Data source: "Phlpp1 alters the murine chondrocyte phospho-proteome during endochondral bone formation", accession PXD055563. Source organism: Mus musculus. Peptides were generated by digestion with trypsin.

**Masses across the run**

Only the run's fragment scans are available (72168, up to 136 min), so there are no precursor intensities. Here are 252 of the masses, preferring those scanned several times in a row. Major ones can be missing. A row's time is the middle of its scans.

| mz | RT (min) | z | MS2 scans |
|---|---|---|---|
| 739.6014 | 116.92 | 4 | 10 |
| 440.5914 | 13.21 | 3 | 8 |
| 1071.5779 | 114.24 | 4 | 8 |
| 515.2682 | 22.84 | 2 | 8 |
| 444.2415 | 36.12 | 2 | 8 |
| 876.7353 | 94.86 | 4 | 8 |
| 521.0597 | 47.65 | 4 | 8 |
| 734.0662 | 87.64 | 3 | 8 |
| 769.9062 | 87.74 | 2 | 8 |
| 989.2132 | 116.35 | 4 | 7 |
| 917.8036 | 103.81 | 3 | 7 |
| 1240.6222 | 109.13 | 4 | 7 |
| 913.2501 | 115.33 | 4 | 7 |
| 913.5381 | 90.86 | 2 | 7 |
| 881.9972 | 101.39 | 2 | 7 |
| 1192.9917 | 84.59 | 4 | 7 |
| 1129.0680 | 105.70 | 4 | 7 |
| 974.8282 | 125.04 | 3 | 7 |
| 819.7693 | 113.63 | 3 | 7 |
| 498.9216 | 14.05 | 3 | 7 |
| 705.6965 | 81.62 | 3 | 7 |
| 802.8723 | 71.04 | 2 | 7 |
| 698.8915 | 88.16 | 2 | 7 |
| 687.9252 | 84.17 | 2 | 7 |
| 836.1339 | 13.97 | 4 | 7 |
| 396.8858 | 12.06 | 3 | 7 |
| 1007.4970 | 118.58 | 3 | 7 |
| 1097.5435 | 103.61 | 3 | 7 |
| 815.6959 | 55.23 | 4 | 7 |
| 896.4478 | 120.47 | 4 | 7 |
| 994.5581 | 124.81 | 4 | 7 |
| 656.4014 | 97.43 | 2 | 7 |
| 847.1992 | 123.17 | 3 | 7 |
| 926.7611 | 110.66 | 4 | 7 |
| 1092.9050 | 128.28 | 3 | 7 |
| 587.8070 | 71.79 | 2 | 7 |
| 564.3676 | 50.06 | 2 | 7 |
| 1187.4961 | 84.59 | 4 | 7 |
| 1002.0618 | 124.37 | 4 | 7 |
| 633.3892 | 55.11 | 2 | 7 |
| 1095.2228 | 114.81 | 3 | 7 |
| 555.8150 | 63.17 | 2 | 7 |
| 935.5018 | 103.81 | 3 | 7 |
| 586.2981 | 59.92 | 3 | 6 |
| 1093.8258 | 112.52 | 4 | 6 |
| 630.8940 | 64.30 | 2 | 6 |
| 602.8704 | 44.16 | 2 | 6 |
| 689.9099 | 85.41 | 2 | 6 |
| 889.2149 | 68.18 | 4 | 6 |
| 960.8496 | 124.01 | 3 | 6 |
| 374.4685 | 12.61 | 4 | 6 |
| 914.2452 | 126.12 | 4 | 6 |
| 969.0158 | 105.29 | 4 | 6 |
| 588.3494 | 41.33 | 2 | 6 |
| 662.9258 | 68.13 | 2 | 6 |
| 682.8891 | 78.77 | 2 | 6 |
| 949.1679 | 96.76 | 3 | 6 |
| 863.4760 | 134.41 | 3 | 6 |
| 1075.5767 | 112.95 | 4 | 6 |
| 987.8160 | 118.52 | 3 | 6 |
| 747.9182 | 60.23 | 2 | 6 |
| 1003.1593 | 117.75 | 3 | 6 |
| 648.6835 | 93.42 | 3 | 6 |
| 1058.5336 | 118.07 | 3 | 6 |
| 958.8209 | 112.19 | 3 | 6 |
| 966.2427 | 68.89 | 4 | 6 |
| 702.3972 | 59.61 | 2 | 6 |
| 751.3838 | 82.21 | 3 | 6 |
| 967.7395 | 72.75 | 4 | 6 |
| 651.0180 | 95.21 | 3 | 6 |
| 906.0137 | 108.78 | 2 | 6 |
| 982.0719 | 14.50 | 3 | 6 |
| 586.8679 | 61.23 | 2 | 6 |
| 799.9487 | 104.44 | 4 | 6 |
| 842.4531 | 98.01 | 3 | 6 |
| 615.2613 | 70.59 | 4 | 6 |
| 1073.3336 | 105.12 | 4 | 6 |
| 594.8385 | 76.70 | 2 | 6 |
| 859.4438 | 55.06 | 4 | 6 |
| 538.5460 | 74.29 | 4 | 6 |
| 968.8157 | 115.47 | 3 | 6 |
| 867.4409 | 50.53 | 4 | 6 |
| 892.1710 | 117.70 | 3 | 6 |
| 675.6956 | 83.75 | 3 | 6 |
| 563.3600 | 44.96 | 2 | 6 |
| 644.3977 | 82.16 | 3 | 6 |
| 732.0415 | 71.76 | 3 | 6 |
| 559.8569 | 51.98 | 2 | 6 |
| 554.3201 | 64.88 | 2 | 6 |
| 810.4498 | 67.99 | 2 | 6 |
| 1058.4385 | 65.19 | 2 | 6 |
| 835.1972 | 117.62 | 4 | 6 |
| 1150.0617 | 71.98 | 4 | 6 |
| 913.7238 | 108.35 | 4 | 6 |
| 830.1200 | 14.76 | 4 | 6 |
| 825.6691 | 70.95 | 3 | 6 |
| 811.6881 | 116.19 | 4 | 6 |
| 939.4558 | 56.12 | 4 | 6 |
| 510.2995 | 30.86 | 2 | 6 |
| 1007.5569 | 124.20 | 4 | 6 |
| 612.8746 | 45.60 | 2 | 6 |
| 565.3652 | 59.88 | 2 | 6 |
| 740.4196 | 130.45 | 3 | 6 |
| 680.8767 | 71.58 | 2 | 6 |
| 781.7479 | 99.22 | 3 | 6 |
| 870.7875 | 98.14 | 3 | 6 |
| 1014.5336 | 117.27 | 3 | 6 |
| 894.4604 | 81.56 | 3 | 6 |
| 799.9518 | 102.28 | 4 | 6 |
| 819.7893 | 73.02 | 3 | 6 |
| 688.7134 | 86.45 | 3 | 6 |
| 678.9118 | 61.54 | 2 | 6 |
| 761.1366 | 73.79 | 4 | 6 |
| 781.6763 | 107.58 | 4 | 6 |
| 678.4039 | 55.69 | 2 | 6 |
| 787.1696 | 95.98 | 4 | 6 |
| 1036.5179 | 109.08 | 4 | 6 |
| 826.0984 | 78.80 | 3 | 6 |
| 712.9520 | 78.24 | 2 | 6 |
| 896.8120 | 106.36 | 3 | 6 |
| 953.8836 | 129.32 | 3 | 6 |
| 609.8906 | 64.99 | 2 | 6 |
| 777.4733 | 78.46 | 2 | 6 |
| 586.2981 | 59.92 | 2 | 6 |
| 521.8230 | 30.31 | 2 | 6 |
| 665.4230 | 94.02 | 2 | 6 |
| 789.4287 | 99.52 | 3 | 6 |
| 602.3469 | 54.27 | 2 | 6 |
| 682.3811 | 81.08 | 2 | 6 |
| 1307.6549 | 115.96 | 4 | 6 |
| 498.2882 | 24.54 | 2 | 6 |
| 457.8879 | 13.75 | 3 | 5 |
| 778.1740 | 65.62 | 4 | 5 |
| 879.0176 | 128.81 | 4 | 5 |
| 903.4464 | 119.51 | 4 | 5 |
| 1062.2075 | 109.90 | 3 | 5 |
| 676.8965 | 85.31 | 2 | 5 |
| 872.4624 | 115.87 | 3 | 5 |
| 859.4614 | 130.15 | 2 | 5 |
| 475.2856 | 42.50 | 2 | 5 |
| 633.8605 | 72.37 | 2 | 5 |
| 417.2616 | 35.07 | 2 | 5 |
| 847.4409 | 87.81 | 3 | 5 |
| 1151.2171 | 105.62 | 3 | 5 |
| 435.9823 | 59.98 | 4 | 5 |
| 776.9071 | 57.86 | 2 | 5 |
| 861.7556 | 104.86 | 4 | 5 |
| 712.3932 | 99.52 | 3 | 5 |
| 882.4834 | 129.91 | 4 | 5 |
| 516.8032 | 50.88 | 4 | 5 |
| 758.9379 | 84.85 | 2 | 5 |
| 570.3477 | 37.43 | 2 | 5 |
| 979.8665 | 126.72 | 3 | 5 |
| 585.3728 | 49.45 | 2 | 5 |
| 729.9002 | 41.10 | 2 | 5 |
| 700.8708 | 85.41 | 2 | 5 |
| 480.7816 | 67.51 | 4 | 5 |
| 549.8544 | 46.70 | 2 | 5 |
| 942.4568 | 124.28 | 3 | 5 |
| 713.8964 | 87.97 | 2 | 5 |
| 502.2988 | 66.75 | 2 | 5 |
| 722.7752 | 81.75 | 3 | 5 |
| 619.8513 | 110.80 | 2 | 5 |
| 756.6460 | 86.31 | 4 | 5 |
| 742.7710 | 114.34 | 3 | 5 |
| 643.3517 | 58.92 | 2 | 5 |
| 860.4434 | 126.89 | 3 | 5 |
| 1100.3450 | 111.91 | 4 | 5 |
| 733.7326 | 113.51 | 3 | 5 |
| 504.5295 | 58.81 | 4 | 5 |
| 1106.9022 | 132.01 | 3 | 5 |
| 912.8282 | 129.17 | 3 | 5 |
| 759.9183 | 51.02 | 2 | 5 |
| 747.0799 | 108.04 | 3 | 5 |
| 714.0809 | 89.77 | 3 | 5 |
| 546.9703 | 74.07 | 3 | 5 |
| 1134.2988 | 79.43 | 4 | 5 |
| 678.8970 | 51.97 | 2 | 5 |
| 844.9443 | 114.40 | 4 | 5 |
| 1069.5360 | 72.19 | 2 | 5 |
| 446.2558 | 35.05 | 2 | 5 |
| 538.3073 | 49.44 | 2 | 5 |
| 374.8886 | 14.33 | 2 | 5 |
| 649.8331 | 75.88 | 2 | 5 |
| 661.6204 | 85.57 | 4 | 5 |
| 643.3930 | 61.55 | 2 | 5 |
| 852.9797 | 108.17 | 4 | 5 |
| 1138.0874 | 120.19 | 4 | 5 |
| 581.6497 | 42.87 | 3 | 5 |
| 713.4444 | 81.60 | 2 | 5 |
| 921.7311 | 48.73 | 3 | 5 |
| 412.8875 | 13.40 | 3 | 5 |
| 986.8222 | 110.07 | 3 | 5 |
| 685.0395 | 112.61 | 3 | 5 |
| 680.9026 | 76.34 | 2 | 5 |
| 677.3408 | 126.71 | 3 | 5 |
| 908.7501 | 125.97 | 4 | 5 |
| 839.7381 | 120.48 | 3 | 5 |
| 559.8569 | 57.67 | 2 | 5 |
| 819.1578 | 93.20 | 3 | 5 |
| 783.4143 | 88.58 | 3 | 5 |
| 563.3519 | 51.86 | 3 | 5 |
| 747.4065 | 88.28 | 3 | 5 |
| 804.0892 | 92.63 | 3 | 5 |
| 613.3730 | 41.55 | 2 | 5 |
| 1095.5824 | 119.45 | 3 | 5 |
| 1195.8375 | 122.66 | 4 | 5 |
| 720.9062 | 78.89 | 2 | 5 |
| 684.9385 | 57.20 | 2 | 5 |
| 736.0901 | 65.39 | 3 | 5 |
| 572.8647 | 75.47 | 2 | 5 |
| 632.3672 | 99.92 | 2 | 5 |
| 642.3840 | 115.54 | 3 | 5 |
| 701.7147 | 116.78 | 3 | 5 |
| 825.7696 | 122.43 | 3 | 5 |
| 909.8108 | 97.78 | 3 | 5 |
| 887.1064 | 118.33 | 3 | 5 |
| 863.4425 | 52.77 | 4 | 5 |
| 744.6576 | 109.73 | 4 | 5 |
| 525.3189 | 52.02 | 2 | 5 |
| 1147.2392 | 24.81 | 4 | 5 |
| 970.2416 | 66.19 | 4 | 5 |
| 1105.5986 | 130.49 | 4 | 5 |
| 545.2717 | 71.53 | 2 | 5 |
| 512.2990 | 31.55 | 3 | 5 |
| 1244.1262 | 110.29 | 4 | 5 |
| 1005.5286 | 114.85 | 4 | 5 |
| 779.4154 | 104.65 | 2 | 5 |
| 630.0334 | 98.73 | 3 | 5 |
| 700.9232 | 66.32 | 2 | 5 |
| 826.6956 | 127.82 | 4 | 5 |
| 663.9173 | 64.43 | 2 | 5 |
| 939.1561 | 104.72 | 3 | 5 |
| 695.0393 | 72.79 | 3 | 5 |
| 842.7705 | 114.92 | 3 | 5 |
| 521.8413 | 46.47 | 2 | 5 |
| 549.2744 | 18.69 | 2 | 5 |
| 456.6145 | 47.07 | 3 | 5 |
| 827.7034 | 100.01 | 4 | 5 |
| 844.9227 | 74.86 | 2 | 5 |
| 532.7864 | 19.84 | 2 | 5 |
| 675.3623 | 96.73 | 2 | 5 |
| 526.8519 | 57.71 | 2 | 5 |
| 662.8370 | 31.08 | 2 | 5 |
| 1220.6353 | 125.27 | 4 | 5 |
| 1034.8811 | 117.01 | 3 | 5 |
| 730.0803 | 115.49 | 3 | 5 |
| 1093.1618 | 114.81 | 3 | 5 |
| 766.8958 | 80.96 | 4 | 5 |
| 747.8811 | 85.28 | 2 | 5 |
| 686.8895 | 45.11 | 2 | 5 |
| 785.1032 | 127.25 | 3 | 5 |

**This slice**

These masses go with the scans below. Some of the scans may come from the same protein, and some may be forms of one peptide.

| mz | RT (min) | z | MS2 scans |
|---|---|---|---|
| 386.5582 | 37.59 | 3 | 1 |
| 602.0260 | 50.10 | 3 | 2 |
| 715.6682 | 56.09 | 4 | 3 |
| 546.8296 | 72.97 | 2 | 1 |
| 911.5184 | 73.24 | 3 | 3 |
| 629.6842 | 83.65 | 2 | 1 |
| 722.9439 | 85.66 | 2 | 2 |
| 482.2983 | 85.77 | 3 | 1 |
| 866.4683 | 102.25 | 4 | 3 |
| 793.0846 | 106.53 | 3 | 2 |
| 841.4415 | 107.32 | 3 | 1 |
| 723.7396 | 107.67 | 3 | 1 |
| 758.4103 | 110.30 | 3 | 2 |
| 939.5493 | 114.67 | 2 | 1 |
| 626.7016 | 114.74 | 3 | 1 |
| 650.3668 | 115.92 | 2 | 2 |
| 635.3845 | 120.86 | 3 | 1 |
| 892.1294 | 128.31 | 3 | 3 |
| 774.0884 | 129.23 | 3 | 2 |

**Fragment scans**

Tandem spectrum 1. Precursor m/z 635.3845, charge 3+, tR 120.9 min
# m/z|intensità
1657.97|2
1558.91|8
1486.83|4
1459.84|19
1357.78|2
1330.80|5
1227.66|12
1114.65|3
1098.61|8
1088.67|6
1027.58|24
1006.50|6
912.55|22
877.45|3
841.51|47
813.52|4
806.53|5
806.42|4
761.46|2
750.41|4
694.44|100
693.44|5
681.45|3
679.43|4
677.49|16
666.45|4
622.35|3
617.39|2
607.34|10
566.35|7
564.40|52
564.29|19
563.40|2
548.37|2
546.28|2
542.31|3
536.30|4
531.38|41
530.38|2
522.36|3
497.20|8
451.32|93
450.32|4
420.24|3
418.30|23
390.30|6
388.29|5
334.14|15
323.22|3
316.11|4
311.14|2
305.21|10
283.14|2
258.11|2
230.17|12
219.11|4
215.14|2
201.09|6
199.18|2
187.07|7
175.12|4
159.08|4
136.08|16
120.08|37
Fragment assignments:
451.32	y(1)
564.40	y(2)
677.49	y(3)
806.53	y(4)
418.30	b(1)
531.38	b(2)
694.44	b(3)
841.51	b(4)
912.55	b(5)
1027.58	b(6)
1098.61	b(7)
1227.66	b(8)
390.30	a(1)
666.45	a(3)
813.52	a(4)
159.08	internal-AD-CO
187.07	internal-AD
201.09	internal-AE
219.11	internal-FA
258.11	internal-ADA
283.14	internal-YF-CO
311.14	internal-YF
316.11	internal-DAE
334.14	internal-FAD
497.20	internal-YFAD
120.08	imm(F)
136.08	imm(Y)
305.21	intact tag
Plausible peptides:
1. (tmtpro)-IIYFADAELLK(tmtpro)	99%
From: E3 ubiquitin-protein ligase TRIP12 (Trip12, G5E870)

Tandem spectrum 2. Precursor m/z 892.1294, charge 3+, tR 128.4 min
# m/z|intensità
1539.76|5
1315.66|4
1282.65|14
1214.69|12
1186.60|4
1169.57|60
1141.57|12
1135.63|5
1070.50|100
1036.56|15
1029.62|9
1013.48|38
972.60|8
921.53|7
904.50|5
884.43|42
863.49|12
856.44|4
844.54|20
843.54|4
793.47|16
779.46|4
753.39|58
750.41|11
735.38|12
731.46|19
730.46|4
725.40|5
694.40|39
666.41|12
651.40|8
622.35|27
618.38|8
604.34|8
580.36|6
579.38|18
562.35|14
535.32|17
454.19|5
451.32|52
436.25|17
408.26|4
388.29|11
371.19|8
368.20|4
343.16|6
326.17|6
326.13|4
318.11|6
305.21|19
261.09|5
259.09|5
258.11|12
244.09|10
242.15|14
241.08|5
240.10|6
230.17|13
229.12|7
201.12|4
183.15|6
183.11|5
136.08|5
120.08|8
Fragment assignments:
451.32	y(1)
579.38	y(2)
694.40	y(3)
793.47	y(4)
921.53	y(5)
1036.56	y(6)
1135.63	y(7)
436.25	b(1)
535.32	b(2)
622.35	b(3)
753.39	b(4)
884.43	b(5)
1013.48	b(6)
1070.50	b(7)
1169.57	b(8)
1282.65	b(9)
1539.76	b(11)
562.35	y(2)-NH3
904.50	y(5)-NH3
604.34	b(3)-H2O
735.38	b(4)-H2O
408.26	a(1)
725.40	a(4)
856.44	a(5)
1141.57	a(8)
201.12	internal-EV-CO
229.12	internal-EV
240.10	internal-QE-H2O
242.15	internal-IQ
244.09	internal-DQ
258.11	internal-QE
261.09	internal-ME
318.11	internal-MEG
343.16	internal-VDQ
371.19	internal-IQE
305.21	intact tag
Plausible peptides:
1. (tmtpro)-MVSMMEGVIQEVDQVDQK(tmtpro)	99%
From: Afadin (Afdn, E9Q9C3)
Probably mixed in: (tmtpro)-LEALLQGGEVEEVILQAEK(tmtpro) (3+), giving y(2) 580.36, b(3) 618.38, y(3) 651.40, b(4) 731.46, y(4) 779.46, b(5) 844.54, b(6) 972.60, b(7) 1029.62

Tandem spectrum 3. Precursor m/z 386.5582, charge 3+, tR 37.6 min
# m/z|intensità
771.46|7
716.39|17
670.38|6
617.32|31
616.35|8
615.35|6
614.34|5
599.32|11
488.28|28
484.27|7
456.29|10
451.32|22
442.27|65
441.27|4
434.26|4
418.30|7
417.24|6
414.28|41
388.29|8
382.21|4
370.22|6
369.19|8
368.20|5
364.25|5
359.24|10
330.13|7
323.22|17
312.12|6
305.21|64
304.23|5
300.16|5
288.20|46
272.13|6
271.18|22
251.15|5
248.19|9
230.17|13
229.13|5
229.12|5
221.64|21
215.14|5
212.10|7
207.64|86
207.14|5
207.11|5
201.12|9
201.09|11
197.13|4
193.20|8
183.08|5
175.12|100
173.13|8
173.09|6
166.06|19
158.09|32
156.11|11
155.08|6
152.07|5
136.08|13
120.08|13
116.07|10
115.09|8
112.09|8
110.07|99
Fragment assignments:
175.12	y(1)
288.20	y(2)
417.24	y(3)
488.28	y(4)
617.32	y(5)
716.39	y(6)
442.27	b(1)
221.64	b(1)(2+)
271.18	b(2)(2+)
670.38	b(3)
158.09	y(1)-NH3
599.32	y(5)-H2O
414.28	a(1)
173.09	internal-EA-CO
183.08	internal-EA-H2O
201.09	internal-EA
201.12	internal-VE-CO
229.12	internal-VE
300.16	internal-VEA
312.12	internal-EAE-H2O
330.13	internal-EAE
110.07	imm(H)
112.09	imm(R-NH3)
305.21	intact tag
Plausible peptides:
1. (tmtpro)-HVEAELR	95%
From: Protein phosphatase 1 regulatory subunit 21 (Ppp1r21, Q3TDD9)

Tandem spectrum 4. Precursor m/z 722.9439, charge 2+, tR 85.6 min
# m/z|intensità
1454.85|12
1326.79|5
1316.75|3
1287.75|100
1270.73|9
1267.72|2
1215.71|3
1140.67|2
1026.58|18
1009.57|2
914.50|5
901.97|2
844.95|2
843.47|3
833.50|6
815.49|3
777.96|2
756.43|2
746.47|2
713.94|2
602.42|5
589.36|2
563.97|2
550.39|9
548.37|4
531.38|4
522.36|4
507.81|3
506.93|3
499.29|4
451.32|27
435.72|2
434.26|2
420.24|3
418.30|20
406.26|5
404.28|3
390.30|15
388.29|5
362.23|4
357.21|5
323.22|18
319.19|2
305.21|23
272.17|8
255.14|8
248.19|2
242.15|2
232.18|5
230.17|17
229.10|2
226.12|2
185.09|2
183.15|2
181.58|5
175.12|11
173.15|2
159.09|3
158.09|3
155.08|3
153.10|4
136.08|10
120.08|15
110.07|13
Fragment assignments:
175.12	y(1)
272.17	y(2)
756.43	y(7)
843.47	y(8)
914.50	y(9)
418.30	b(1)
531.38	b(2)
602.42	b(3)
746.47	b(5)
833.50	b(6)
158.09	y(1)-NH3
255.14	y(2)-NH3
1009.57	y(10)-H2O
815.49	b(6)-H2O
390.30	a(1)
713.94	prec-H2O(2+)
305.21	intact tag
Plausible peptides:
1. (tmtpro)-ILASGSVQLPR	99%
From: Protein sidekick-2 (Sdk2, Q6V4S5)

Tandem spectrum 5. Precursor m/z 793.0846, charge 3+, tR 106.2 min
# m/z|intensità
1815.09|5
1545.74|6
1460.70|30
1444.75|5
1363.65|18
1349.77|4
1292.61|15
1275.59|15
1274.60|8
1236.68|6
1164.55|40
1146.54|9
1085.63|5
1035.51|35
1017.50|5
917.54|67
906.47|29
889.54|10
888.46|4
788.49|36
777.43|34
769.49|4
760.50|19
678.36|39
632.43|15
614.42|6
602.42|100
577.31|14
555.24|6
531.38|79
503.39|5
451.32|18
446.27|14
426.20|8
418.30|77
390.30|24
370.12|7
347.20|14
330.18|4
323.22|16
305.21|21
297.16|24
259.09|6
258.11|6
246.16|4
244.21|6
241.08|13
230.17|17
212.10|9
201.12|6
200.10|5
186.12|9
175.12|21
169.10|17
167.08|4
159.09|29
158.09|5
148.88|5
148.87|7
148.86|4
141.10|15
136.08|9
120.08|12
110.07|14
Fragment assignments:
175.12	y(1)
246.16	y(2)
347.20	y(3)
446.27	y(4)
577.31	y(5)
678.36	y(6)
777.43	y(7)
906.47	y(8)
1035.51	y(9)
1164.55	y(10)
1292.61	y(11)
1363.65	y(12)
1460.70	y(13)
418.30	b(1)
531.38	b(2)
602.42	b(3)
788.49	b(4)
917.54	b(5)
1085.63	b(7)
158.09	y(1)-NH3
330.18	y(3)-NH3
888.46	y(8)-H2O
1017.50	y(9)-H2O
1146.54	y(10)-H2O
1274.60	y(11)-H2O
1275.59	y(11)-NH3
390.30	a(1)
503.39	a(2)
760.50	a(4)
889.54	a(5)
141.10	internal-PA-CO
169.10	internal-PA
200.10	internal-AQ
201.12	internal-VT
241.08	internal-EE-H2O
258.11	internal-QE
259.09	internal-EE
297.16	internal-PAQ
426.20	internal-EPAQ
555.24	internal-PAQEE
159.09	imm(W)
305.21	intact tag
Plausible peptides:
1. (tmtpro)-LIAWEPAQEEEVTMVTAR	99%
From: Protein sidekick-2 (Sdk2, Q6V4S5)

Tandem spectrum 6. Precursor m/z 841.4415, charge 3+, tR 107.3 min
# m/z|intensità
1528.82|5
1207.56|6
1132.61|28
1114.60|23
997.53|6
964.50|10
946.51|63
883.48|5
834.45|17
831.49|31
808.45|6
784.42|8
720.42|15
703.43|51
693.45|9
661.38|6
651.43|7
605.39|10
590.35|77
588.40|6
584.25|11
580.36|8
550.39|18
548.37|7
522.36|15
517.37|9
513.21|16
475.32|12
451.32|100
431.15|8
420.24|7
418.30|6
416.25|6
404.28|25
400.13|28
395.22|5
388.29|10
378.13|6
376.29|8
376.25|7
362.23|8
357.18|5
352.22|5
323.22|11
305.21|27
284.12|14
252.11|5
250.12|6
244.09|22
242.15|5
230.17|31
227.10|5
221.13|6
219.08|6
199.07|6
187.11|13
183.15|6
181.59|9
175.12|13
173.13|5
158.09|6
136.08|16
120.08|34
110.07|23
Fragment assignments:
451.32	y(1)
522.36	y(2)
784.42	y(4)
362.23	b(1)
475.32	b(2)
590.35	b(3)
703.43	b(4)
831.49	b(5)
946.51	b(6)
1132.61	b(8)
605.39	y(3)-CH4SO
720.42	y(4)-CH4SO
883.48	y(5)-CH4SO
997.53	y(6)-CH4SO
1114.60	b(8)-H2O
187.11	internal-VS
219.08	internal-SM
242.15	internal-IQ
244.09	internal-QD
357.18	internal-DIQ
136.08	imm(Y)
305.21	intact tag
Plausible peptides:
1. (tmtpro)-GIDIQDVSMVVNYDM(ox)AK(tmtpro)	95%
From: Probable ATP-dependent RNA helicase DDX23 (Ddx23, D3Z0M9)

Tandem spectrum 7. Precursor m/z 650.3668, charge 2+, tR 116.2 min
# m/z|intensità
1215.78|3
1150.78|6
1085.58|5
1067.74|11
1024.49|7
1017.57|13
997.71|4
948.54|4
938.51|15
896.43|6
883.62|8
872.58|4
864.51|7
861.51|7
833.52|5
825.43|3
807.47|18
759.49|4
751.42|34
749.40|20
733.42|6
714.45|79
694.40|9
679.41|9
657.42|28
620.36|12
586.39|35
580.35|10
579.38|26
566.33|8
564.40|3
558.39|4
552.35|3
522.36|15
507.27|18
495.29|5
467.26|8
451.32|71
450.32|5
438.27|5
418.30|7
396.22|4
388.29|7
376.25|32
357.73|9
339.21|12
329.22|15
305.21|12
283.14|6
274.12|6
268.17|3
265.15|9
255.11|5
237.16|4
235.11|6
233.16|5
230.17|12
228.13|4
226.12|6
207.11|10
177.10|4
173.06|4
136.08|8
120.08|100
Fragment assignments:
265.15	y(2)
376.25	b(1)
586.39	b(3)
657.42	b(4)
714.45	b(5)
861.51	b(6)
948.54	b(7)
1017.57	b(8)-H2O
558.39	a(3)
833.52	a(6)
120.08	imm(F)
305.21	intact tag
Plausible peptides:
1. (tmtpro)-APIAGFSSFV	99%
From: Protein sidekick-2 (Sdk2, Q6V4S5)

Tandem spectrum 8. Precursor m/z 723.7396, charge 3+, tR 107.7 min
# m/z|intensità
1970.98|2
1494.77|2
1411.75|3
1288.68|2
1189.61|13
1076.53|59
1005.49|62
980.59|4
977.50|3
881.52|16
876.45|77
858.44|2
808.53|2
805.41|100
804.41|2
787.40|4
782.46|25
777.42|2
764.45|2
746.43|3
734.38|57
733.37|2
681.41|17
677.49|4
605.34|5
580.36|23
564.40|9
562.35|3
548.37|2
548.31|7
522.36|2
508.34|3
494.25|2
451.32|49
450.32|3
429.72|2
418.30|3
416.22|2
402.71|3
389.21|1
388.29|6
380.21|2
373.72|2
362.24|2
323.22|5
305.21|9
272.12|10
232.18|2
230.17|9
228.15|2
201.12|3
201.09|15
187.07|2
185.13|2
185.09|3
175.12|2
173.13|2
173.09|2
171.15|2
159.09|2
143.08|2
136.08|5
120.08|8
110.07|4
Fragment assignments:
451.32	y(1)
580.36	y(2)
681.41	y(3)
782.46	y(4)
881.52	y(5)
980.59	y(6)
362.24	b(1)
548.31	b(2)
605.34	b(3)
734.38	b(4)
805.41	b(5)
876.45	b(6)
1005.49	b(7)
1076.53	b(8)
1189.61	b(9)
1288.68	b(10)
562.35	y(2)-H2O
764.45	y(4)-H2O
787.40	b(5)-H2O
858.44	b(6)-H2O
777.42	a(5)
977.50	a(7)
143.08	internal-AA
173.09	internal-EA-CO
173.13	internal-VT-CO
185.13	internal-AL
187.07	internal-GE
201.09	internal-EA
201.12	internal-VT
272.12	internal-EAA
159.09	imm(W)
305.21	intact tag
Plausible peptides:
1. (tmtpro)-GWGEAAEALVVTTEK(tmtpro)	99%
From: Protein sidekick-2 (Sdk2, Q6V4S5)

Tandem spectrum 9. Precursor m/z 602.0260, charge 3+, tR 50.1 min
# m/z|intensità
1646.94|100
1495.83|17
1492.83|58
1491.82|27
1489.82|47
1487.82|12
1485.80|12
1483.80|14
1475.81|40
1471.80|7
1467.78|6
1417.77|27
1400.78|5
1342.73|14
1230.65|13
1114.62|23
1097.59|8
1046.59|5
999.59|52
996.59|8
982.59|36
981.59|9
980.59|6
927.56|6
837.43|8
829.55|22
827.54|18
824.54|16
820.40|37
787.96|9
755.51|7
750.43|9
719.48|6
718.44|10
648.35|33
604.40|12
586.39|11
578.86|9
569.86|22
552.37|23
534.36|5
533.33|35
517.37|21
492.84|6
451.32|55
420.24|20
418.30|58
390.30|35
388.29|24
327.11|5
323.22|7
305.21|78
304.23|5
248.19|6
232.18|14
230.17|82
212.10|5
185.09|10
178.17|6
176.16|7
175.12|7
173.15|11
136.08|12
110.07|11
Fragment assignments:
451.32	y(1)
552.37	y(2)
492.84	y(3)(2+)
578.86	y(5)(2+)
418.30	b(1)
533.33	b(2)
648.35	b(3)
820.40	b(5)
534.36	y(2)-H2O
569.86	y(5)-H2O(2+)
390.30	a(1)
305.21	intact tag
Plausible peptides:
1. (tmtpro)-IDDGDK(tmtpro)TK(tmtpro)	99%
From: eIF5-mimic protein 1 (Bzw2, Q91VK1)

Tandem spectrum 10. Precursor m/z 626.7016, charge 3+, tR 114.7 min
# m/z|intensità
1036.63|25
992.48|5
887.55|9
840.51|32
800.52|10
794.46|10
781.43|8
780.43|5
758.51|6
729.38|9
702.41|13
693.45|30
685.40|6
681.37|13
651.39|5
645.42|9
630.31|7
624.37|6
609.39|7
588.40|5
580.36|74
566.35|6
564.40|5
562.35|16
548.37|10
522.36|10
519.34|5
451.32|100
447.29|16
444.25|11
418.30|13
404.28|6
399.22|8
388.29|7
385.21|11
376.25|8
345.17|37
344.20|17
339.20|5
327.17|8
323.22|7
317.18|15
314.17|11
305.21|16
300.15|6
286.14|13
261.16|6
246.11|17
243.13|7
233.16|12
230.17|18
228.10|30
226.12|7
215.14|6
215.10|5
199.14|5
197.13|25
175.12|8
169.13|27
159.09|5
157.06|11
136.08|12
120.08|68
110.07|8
Fragment assignments:
451.32	y(1)
580.36	y(2)
693.45	y(3)
840.51	y(4)
1036.63	y(6)
246.11	b(3)
345.17	b(4)
444.25	b(5)
729.38	b(8)
562.35	y(2)-H2O
157.06	b(2)-H2O
228.10	b(3)-H2O
327.17	b(4)-H2O
317.18	a(4)
169.13	internal-PV-CO
197.13	internal-PV
199.14	internal-VV
215.10	internal-VD
215.14	internal-LE-CO
233.16	internal-FL-CO
243.13	internal-LE
261.16	internal-FL
286.14	internal-VDA
300.15	internal-DAI
314.17	internal-VVD
344.20	internal-PVF
385.21	internal-VVDA
399.22	internal-VDAI
120.08	imm(F)
305.21	intact tag
Plausible peptides:
1. SSAVVVDAIPVFLEK(tmtpro)	99%
From: E3 ubiquitin-protein ligase TRIP12 (Trip12, G5E870)

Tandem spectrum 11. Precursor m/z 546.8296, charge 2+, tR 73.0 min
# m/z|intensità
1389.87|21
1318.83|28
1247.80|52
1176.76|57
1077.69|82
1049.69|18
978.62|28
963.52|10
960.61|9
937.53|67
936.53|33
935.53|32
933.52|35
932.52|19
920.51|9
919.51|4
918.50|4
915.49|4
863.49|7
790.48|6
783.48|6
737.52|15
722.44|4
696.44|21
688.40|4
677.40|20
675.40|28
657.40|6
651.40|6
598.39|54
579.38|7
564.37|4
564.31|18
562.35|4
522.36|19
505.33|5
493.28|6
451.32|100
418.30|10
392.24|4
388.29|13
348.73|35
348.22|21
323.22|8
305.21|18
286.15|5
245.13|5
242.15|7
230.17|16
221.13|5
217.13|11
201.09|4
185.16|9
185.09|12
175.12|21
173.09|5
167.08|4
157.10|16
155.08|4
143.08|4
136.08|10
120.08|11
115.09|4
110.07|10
Fragment assignments:
175.12	y(1)
657.40	y(6)
493.28	b(2)
564.31	b(3)
677.40	b(4)
790.48	b(5)
286.15	y(2)-NH3
305.21	intact tag
Plausible peptides:
1. (tmtpro)-MGALLQR	90%
From: Protein sidekick-2 (Sdk2, Q6V4S5) (or a close relative)

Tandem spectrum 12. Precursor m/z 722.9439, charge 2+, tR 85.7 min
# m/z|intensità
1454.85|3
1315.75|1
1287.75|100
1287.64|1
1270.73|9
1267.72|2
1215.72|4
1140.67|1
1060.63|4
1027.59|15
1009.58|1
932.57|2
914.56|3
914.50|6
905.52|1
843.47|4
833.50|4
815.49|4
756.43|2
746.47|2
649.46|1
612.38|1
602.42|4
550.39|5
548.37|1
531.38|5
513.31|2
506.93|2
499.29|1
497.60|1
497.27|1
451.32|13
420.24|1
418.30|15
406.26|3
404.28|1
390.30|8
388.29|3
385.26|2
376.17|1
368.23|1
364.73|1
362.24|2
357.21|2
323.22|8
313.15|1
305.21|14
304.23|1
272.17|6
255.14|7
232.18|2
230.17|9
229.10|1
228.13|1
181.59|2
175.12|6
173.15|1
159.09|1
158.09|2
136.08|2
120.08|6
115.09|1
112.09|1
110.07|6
The same precursor as scan 4 and at about the same time. The peaks in common include that scan's b(3), b(5), b(6), y(1), y(2), y(7), y(8) and y(9).
Fragment assignments:
175.12	y(1)
272.17	y(2)
385.26	y(3)
513.31	y(4)
612.38	y(5)
756.43	y(7)
843.47	y(8)
914.50	y(9)
1027.59	y(10)
418.30	b(1)
531.38	b(2)
602.42	b(3)
746.47	b(5)
833.50	b(6)
932.57	b(7)
1060.63	b(8)
158.09	y(1)-NH3
255.14	y(2)-NH3
368.23	y(3)-NH3
1009.58	y(10)-H2O
815.49	b(6)-H2O
914.56	b(7)-H2O
390.30	a(1)
112.09	imm(R-NH3)
305.21	intact tag
Plausible peptides:
1. (tmtpro)-ILASGSVQLPR	99%
From: Protein sidekick-2 (Sdk2, Q6V4S5)

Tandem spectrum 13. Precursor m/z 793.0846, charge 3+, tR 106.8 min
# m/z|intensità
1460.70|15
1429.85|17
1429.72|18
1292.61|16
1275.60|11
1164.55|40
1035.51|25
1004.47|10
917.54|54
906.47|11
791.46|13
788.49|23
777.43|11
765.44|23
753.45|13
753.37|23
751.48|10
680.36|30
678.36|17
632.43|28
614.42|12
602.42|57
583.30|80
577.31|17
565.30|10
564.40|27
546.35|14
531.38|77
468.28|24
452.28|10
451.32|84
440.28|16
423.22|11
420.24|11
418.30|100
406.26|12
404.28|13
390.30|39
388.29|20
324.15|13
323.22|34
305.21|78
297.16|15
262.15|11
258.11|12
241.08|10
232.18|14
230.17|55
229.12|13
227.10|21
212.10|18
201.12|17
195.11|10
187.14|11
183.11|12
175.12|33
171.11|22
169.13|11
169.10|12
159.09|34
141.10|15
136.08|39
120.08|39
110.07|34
Same precursor as scan 5. Shared peaks include scan 5's y(5), y(6), y(7), y(8), y(9), y(10), y(11) and y(13).
Fragment assignments:
175.12	y(1)
577.31	y(5)
678.36	y(6)
777.43	y(7)
906.47	y(8)
1035.51	y(9)
1164.55	y(10)
1292.61	y(11)
1460.70	y(13)
418.30	b(1)
531.38	b(2)
602.42	b(3)
788.49	b(4)
917.54	b(5)
390.30	a(1)
297.16	internal-PAQ
159.09	imm(W)
305.21	intact tag
Plausible peptides:
1. (tmtpro)-LIAWEPAQEEEVTMVTAR	99%
From: Protein sidekick-2 (Sdk2, Q6V4S5)

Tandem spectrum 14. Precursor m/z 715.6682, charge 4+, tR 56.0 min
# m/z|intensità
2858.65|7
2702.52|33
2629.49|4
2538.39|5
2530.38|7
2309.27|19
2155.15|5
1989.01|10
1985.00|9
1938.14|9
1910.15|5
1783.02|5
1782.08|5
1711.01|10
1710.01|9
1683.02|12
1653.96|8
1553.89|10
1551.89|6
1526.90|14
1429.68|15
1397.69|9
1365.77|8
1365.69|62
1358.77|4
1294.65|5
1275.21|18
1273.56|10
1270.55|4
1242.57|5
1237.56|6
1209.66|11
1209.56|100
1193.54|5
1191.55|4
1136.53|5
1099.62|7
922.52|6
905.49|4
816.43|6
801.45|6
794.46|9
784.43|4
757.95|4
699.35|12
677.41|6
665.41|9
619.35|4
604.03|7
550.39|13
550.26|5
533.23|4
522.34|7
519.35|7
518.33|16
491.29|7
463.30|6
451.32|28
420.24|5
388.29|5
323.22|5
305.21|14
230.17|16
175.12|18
Fragment assignments:
451.32	y(1)
550.39	y(2)
665.41	y(3)
794.46	y(4)
922.52	y(5)
420.24	b(1)
801.45	b(4)
757.95	b(8)(2+)
1711.01	b(10)
604.03	b(11)(3+)
1938.14	b(12)
905.49	y(5)-NH3
784.43	b(4)-NH3
1683.02	a(10)
1910.15	a(12)
305.21	intact tag
Plausible peptides:
1. (tmtpro)-DRPQPPSK(tmtpro)PVVQQEDVK(tmtpro)	99%
From: Protein sidekick-2 (Sdk2, Q6V4S5)

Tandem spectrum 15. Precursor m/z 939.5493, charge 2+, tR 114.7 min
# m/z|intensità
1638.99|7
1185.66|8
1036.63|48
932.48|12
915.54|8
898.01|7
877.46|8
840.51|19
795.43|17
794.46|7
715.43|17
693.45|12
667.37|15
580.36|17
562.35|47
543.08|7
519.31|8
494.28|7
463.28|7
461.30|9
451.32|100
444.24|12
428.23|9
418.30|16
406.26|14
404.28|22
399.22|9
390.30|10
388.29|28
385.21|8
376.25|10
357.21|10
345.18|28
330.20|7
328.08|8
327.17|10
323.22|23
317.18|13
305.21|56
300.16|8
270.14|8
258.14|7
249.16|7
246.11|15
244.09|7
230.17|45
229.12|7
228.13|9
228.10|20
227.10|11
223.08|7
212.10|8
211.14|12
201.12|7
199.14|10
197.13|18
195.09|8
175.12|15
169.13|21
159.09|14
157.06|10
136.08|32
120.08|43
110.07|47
Same neutral mass as scan 10, at another charge and at about the same time. Shared peaks include scan 10's b(3), b(4), b(5), y(1), y(2), y(3), y(4) and y(6).
Fragment assignments:
451.32	y(1)
580.36	y(2)
693.45	y(3)
840.51	y(4)
1036.63	y(6)
246.11	b(3)
345.18	b(4)
444.24	b(5)
1185.66	b(12)
562.35	y(2)-H2O
157.06	b(2)-H2O
228.10	b(3)-H2O
327.17	b(4)-H2O
317.18	a(4)
258.14	internal-SAV
300.16	internal-DAI
357.21	internal-SAVV
385.21	internal-VVDA
399.22	internal-VDAI
120.08	imm(F)
305.21	intact tag
Plausible peptides:
1. SSAVVVDAIPVFLEK(tmtpro)	99%
From: E3 ubiquitin-protein ligase TRIP12 (Trip12, G5E870)

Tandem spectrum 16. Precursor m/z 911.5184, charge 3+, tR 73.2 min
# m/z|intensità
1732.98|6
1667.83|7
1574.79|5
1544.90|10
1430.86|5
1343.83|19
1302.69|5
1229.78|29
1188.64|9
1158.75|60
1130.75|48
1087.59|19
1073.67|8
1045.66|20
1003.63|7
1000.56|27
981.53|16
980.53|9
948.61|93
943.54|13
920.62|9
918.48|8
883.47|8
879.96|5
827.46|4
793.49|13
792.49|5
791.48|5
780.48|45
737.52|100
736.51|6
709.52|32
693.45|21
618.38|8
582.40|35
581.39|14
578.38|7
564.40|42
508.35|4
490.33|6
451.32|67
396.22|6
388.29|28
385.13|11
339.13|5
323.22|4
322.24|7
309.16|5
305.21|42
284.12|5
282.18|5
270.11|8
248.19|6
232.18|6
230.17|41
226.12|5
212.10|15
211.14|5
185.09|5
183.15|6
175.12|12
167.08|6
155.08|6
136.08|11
Fragment assignments:
451.32	y(1)
564.40	y(2)
693.45	y(3)
780.48	y(4)
943.54	y(5)
1000.56	y(6)
1087.59	y(7)
1188.64	y(8)
1302.69	y(9)
1574.79	y(12)
737.52	b(1)
948.61	b(3)
1045.66	b(4)
1158.75	b(5)
1229.78	b(6)
1343.83	b(7)
1430.86	b(8)
1544.90	b(9)
1732.98	b(11)
709.52	a(1)
920.62	a(3)
1130.75	a(5)
183.15	internal-PL-CO
211.14	internal-PL
212.10	internal-PN
282.18	internal-PLA
309.16	internal-PNP
396.22	internal-NPLA
136.08	imm(Y)
305.21	intact tag
Plausible peptides:
1. (tmtpro)-K(tmtpro)PNPLANSNTSGYSELK(tmtpro)	99%
From: E3 ubiquitin-protein ligase TRIP12 (Trip12, G5E870)

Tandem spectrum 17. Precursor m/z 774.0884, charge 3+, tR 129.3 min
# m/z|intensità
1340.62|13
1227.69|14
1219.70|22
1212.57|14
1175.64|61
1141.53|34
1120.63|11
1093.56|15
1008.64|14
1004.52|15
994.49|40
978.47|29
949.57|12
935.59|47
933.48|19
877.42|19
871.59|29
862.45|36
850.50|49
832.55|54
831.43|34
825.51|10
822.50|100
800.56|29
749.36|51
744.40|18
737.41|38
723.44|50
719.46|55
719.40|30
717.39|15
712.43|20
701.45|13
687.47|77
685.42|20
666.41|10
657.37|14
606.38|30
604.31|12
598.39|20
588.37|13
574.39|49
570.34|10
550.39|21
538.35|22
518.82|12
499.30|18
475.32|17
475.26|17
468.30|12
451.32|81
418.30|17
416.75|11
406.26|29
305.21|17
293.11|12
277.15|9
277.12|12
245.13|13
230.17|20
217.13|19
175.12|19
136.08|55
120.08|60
Fragment assignments:
175.12	y(1)
499.30	y(5)
570.34	y(6)
657.37	y(7)
744.40	y(8)
831.43	y(9)
994.49	y(10)
1093.56	y(11)
406.26	b(1)
666.41	b(3)
723.44	b(4)
822.50	b(5)
935.59	b(6)
1227.69	b(8)
120.08	imm(F)
136.08	imm(Y)
305.21	intact tag
Plausible peptides:
1. (tmtpro)-TLFGVLYEVYSSSAGPAVR	99%
From: E3 ubiquitin-protein ligase TRIP12 (Trip12, G5E870)
Probably mixed in: (tmtpro)-TPFSLVGNVFELNFK(tmtpro) (3+), giving y(1) 451.32, y(2) 598.39, y(3) 712.43, b(4) 737.41, y(4) 825.51, b(5) 850.50, b(6) 949.57, b(8) 1120.63, b(9) 1219.70

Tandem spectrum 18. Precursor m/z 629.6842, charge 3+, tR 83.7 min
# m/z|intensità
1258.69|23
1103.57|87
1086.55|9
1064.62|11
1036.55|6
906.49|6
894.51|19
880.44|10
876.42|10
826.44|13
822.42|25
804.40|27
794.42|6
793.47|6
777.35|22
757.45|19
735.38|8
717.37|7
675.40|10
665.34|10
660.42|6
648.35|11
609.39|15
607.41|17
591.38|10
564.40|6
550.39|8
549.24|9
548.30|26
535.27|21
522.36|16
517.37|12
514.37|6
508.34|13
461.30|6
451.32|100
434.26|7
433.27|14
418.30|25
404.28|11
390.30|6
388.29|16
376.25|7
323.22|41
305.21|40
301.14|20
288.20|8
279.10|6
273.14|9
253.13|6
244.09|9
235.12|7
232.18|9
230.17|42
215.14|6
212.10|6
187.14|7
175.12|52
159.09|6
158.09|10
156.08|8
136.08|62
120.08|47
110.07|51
Fragment assignments:
175.12	y(1)
288.20	y(2)
514.37	y(4)
757.45	y(6)
894.51	y(7)
1064.62	y(9)
433.27	b(1)
548.30	b(2)
880.44	b(5)
158.09	y(1)-NH3
110.07	imm(H)
120.08	imm(F)
305.21	intact tag
Plausible peptides:
1. (tmtpro)-QDFQGLHNELLLR	99%
From: Serine/threonine-protein kinase ATR (Atr, Q9JKK8)

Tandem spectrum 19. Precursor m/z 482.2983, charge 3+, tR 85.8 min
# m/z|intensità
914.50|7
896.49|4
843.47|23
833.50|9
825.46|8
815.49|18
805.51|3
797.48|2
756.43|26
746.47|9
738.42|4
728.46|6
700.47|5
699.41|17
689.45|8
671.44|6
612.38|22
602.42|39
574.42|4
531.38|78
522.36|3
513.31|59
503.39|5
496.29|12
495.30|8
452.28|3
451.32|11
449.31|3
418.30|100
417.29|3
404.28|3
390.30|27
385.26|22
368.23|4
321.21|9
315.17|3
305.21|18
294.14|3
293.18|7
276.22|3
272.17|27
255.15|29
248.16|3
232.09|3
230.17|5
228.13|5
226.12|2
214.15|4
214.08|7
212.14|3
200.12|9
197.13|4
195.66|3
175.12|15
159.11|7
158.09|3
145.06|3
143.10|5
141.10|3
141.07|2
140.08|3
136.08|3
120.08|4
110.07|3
The same neutral mass as scan 4, in a different charge state and at about the same time. Recurring here: that scan's b(3), b(5), b(6), y(1), y(2), y(7), y(8) and y(9).
Fragment assignments:
175.12	y(1)
272.17	y(2)
385.26	y(3)
513.31	y(4)
612.38	y(5)
699.41	y(6)
756.43	y(7)
843.47	y(8)
914.50	y(9)
418.30	b(1)
531.38	b(2)
602.42	b(3)
689.45	b(4)
746.47	b(5)
833.50	b(6)
158.09	y(1)-NH3
255.15	y(2)-NH3
368.23	y(3)-NH3
495.30	y(4)-H2O
496.29	y(4)-NH3
738.42	y(7)-H2O
825.46	y(8)-H2O
896.49	y(9)-H2O
671.44	b(4)-H2O
728.46	b(5)-H2O
815.49	b(6)-H2O
390.30	a(1)
503.39	a(2)
574.42	a(3)
805.51	a(6)
145.06	internal-SG
214.08	internal-SGS-H2O
228.13	internal-VQ
232.09	internal-SGS
315.17	internal-SVQ
305.21	intact tag
Plausible peptides:
1. (tmtpro)-ILASGSVQLPR	99%
From: Protein sidekick-2 (Sdk2, Q6V4S5)

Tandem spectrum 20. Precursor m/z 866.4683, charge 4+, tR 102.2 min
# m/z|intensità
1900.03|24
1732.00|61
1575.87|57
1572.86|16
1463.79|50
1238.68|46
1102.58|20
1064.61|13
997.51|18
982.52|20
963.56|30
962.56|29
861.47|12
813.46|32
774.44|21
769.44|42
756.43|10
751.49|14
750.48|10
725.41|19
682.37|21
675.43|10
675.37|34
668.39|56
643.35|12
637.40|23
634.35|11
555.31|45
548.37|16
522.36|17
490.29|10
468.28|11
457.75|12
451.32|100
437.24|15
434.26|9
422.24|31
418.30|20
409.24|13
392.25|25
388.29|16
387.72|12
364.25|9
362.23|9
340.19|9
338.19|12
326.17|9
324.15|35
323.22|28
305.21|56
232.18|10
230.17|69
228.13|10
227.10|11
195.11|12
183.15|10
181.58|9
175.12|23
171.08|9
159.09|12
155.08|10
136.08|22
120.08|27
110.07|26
Fragment assignments:
175.12	y(1)
643.35	y(6)
756.43	y(7)
813.46	y(8)
1238.68	y(12)
1463.79	y(15)
1900.03	y(19)
362.23	b(1)
490.29	b(2)
675.37	b(4)
774.44	b(5)
861.47	b(6)
1102.58	b(9)-H2O
324.15	internal-PPE
340.19	internal-PEL
437.24	internal-PPEL
305.21	intact tag
Plausible peptides:
1. (tmtpro)-GQGQVSASTISSGVPPELPGAPTNLGISNIGPR	90%
From: Protein sidekick-2 (Sdk2, Q6V4S5)

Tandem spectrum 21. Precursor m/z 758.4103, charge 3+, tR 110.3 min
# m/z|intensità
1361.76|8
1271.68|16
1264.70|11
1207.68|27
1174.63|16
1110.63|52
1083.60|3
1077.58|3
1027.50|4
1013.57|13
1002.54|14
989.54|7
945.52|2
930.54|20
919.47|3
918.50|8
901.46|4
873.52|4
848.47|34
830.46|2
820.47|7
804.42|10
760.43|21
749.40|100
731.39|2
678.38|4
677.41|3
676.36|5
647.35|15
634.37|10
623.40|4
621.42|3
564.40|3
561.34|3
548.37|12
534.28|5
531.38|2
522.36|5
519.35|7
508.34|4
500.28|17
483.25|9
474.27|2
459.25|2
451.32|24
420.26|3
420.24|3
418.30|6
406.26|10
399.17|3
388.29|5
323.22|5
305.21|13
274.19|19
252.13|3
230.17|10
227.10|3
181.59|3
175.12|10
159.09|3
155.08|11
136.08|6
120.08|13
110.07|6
Fragment assignments:
175.12	y(1)
274.19	y(2)
500.28	y(4)
647.35	y(5)
760.43	y(6)
873.52	y(7)
930.54	y(8)
1077.58	y(9)
1174.63	y(10)
1271.68	y(11)
406.26	b(1)
519.35	b(2)
634.37	b(3)
749.40	b(4)
848.47	b(5)
945.52	b(6)
1002.54	b(7)
483.25	y(4)-NH3
1013.57	y(9)-CH4SO
1110.63	y(10)-CH4SO
1207.68	y(11)-CH4SO
1264.70	y(12)-CH4SO
1361.76	y(13)-CH4SO
731.39	b(4)-H2O
830.46	b(5)-H2O
820.47	a(5)
155.08	internal-PG
227.10	internal-PE
252.13	internal-PGP
399.17	internal-GPPM(ox)
120.08	imm(F)
305.21	intact tag
Plausible peptides:
1. (tmtpro)-TLDDVPGPPM(ox)GILFPEVR	99%
From: Protein sidekick-2 (Sdk2, Q6V4S5)

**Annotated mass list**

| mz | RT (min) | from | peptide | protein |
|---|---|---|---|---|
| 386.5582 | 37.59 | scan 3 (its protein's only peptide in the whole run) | (tmtpro)-HVEAELR | Ppp1r21 (rests on one peptide) |
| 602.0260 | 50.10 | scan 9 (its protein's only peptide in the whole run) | (tmtpro)-IDDGDK(tmtpro)TK(tmtpro) | Bzw2 (rests on one peptide) |
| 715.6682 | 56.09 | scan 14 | (tmtpro)-DRPQPPSK(tmtpro)PVVQQEDVK(tmtpro) | Sdk2 |
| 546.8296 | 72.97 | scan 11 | (tmtpro)-MGALLQR | Sdk2 (or a close relative) |
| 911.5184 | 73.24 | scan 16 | (tmtpro)-K(tmtpro)PNPLANSNTSGYSELK(tmtpro) | Trip12 |
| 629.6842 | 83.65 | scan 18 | (tmtpro)-QDFQGLHNELLLR | Atr |
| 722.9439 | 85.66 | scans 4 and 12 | (tmtpro)-ILASGSVQLPR | Sdk2 |
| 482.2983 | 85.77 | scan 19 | (tmtpro)-ILASGSVQLPR | Sdk2 |
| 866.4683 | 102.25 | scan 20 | (tmtpro)-GQGQVSASTISSGVPPELPGAPTNLGISNIGPR | Sdk2 |
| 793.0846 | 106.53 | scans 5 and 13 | (tmtpro)-LIAWEPAQEEEVTMVTAR | Sdk2 |
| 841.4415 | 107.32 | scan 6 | (tmtpro)-GIDIQDVSMVVNYDM(ox)AK(tmtpro) | Ddx23 |
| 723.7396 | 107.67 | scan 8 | (tmtpro)-GWGEAAEALVVTTEK(tmtpro) | Sdk2 |
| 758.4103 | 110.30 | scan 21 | (tmtpro)-TLDDVPGPPM(ox)GILFPEVR | Sdk2 |
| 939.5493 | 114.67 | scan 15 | SSAVVVDAIPVFLEK(tmtpro) | Trip12 |
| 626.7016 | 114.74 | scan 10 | SSAVVVDAIPVFLEK(tmtpro) | Trip12 |
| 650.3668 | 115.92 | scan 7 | (tmtpro)-APIAGFSSFV | Sdk2 |
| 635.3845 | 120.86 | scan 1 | (tmtpro)-IIYFADAELLK(tmtpro) | Trip12 |
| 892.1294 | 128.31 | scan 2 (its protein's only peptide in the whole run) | (tmtpro)-MVSMMEGVIQEVDQVDQK(tmtpro) | Afdn (rests on one peptide) |
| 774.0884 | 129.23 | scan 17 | (tmtpro)-TLFGVLYEVYSSSAGPAVR | Trip12 |

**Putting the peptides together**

- Scans 1, 10, 15, 16 and 17: 4 peptides of E3 ubiquitin-protein ligase TRIP12 (Trip12, G5E870). These scans cover residues 521-535, 832-848, 870-888 and 898-908 of its 2025 residues.
- Scans 4, 5, 7, 8, 11, 12, 13, 14, 19, 20 and 21: 8 peptides of Protein sidekick-2 (Sdk2, Q6V4S5). These scans cover residues 101-107, 445-455, 833-850, 979-1011, 1300-1317, 1386-1400, 1402-1418 and 2167-2176 of its 2176 residues. 1 of the peptides could also come from a close relative.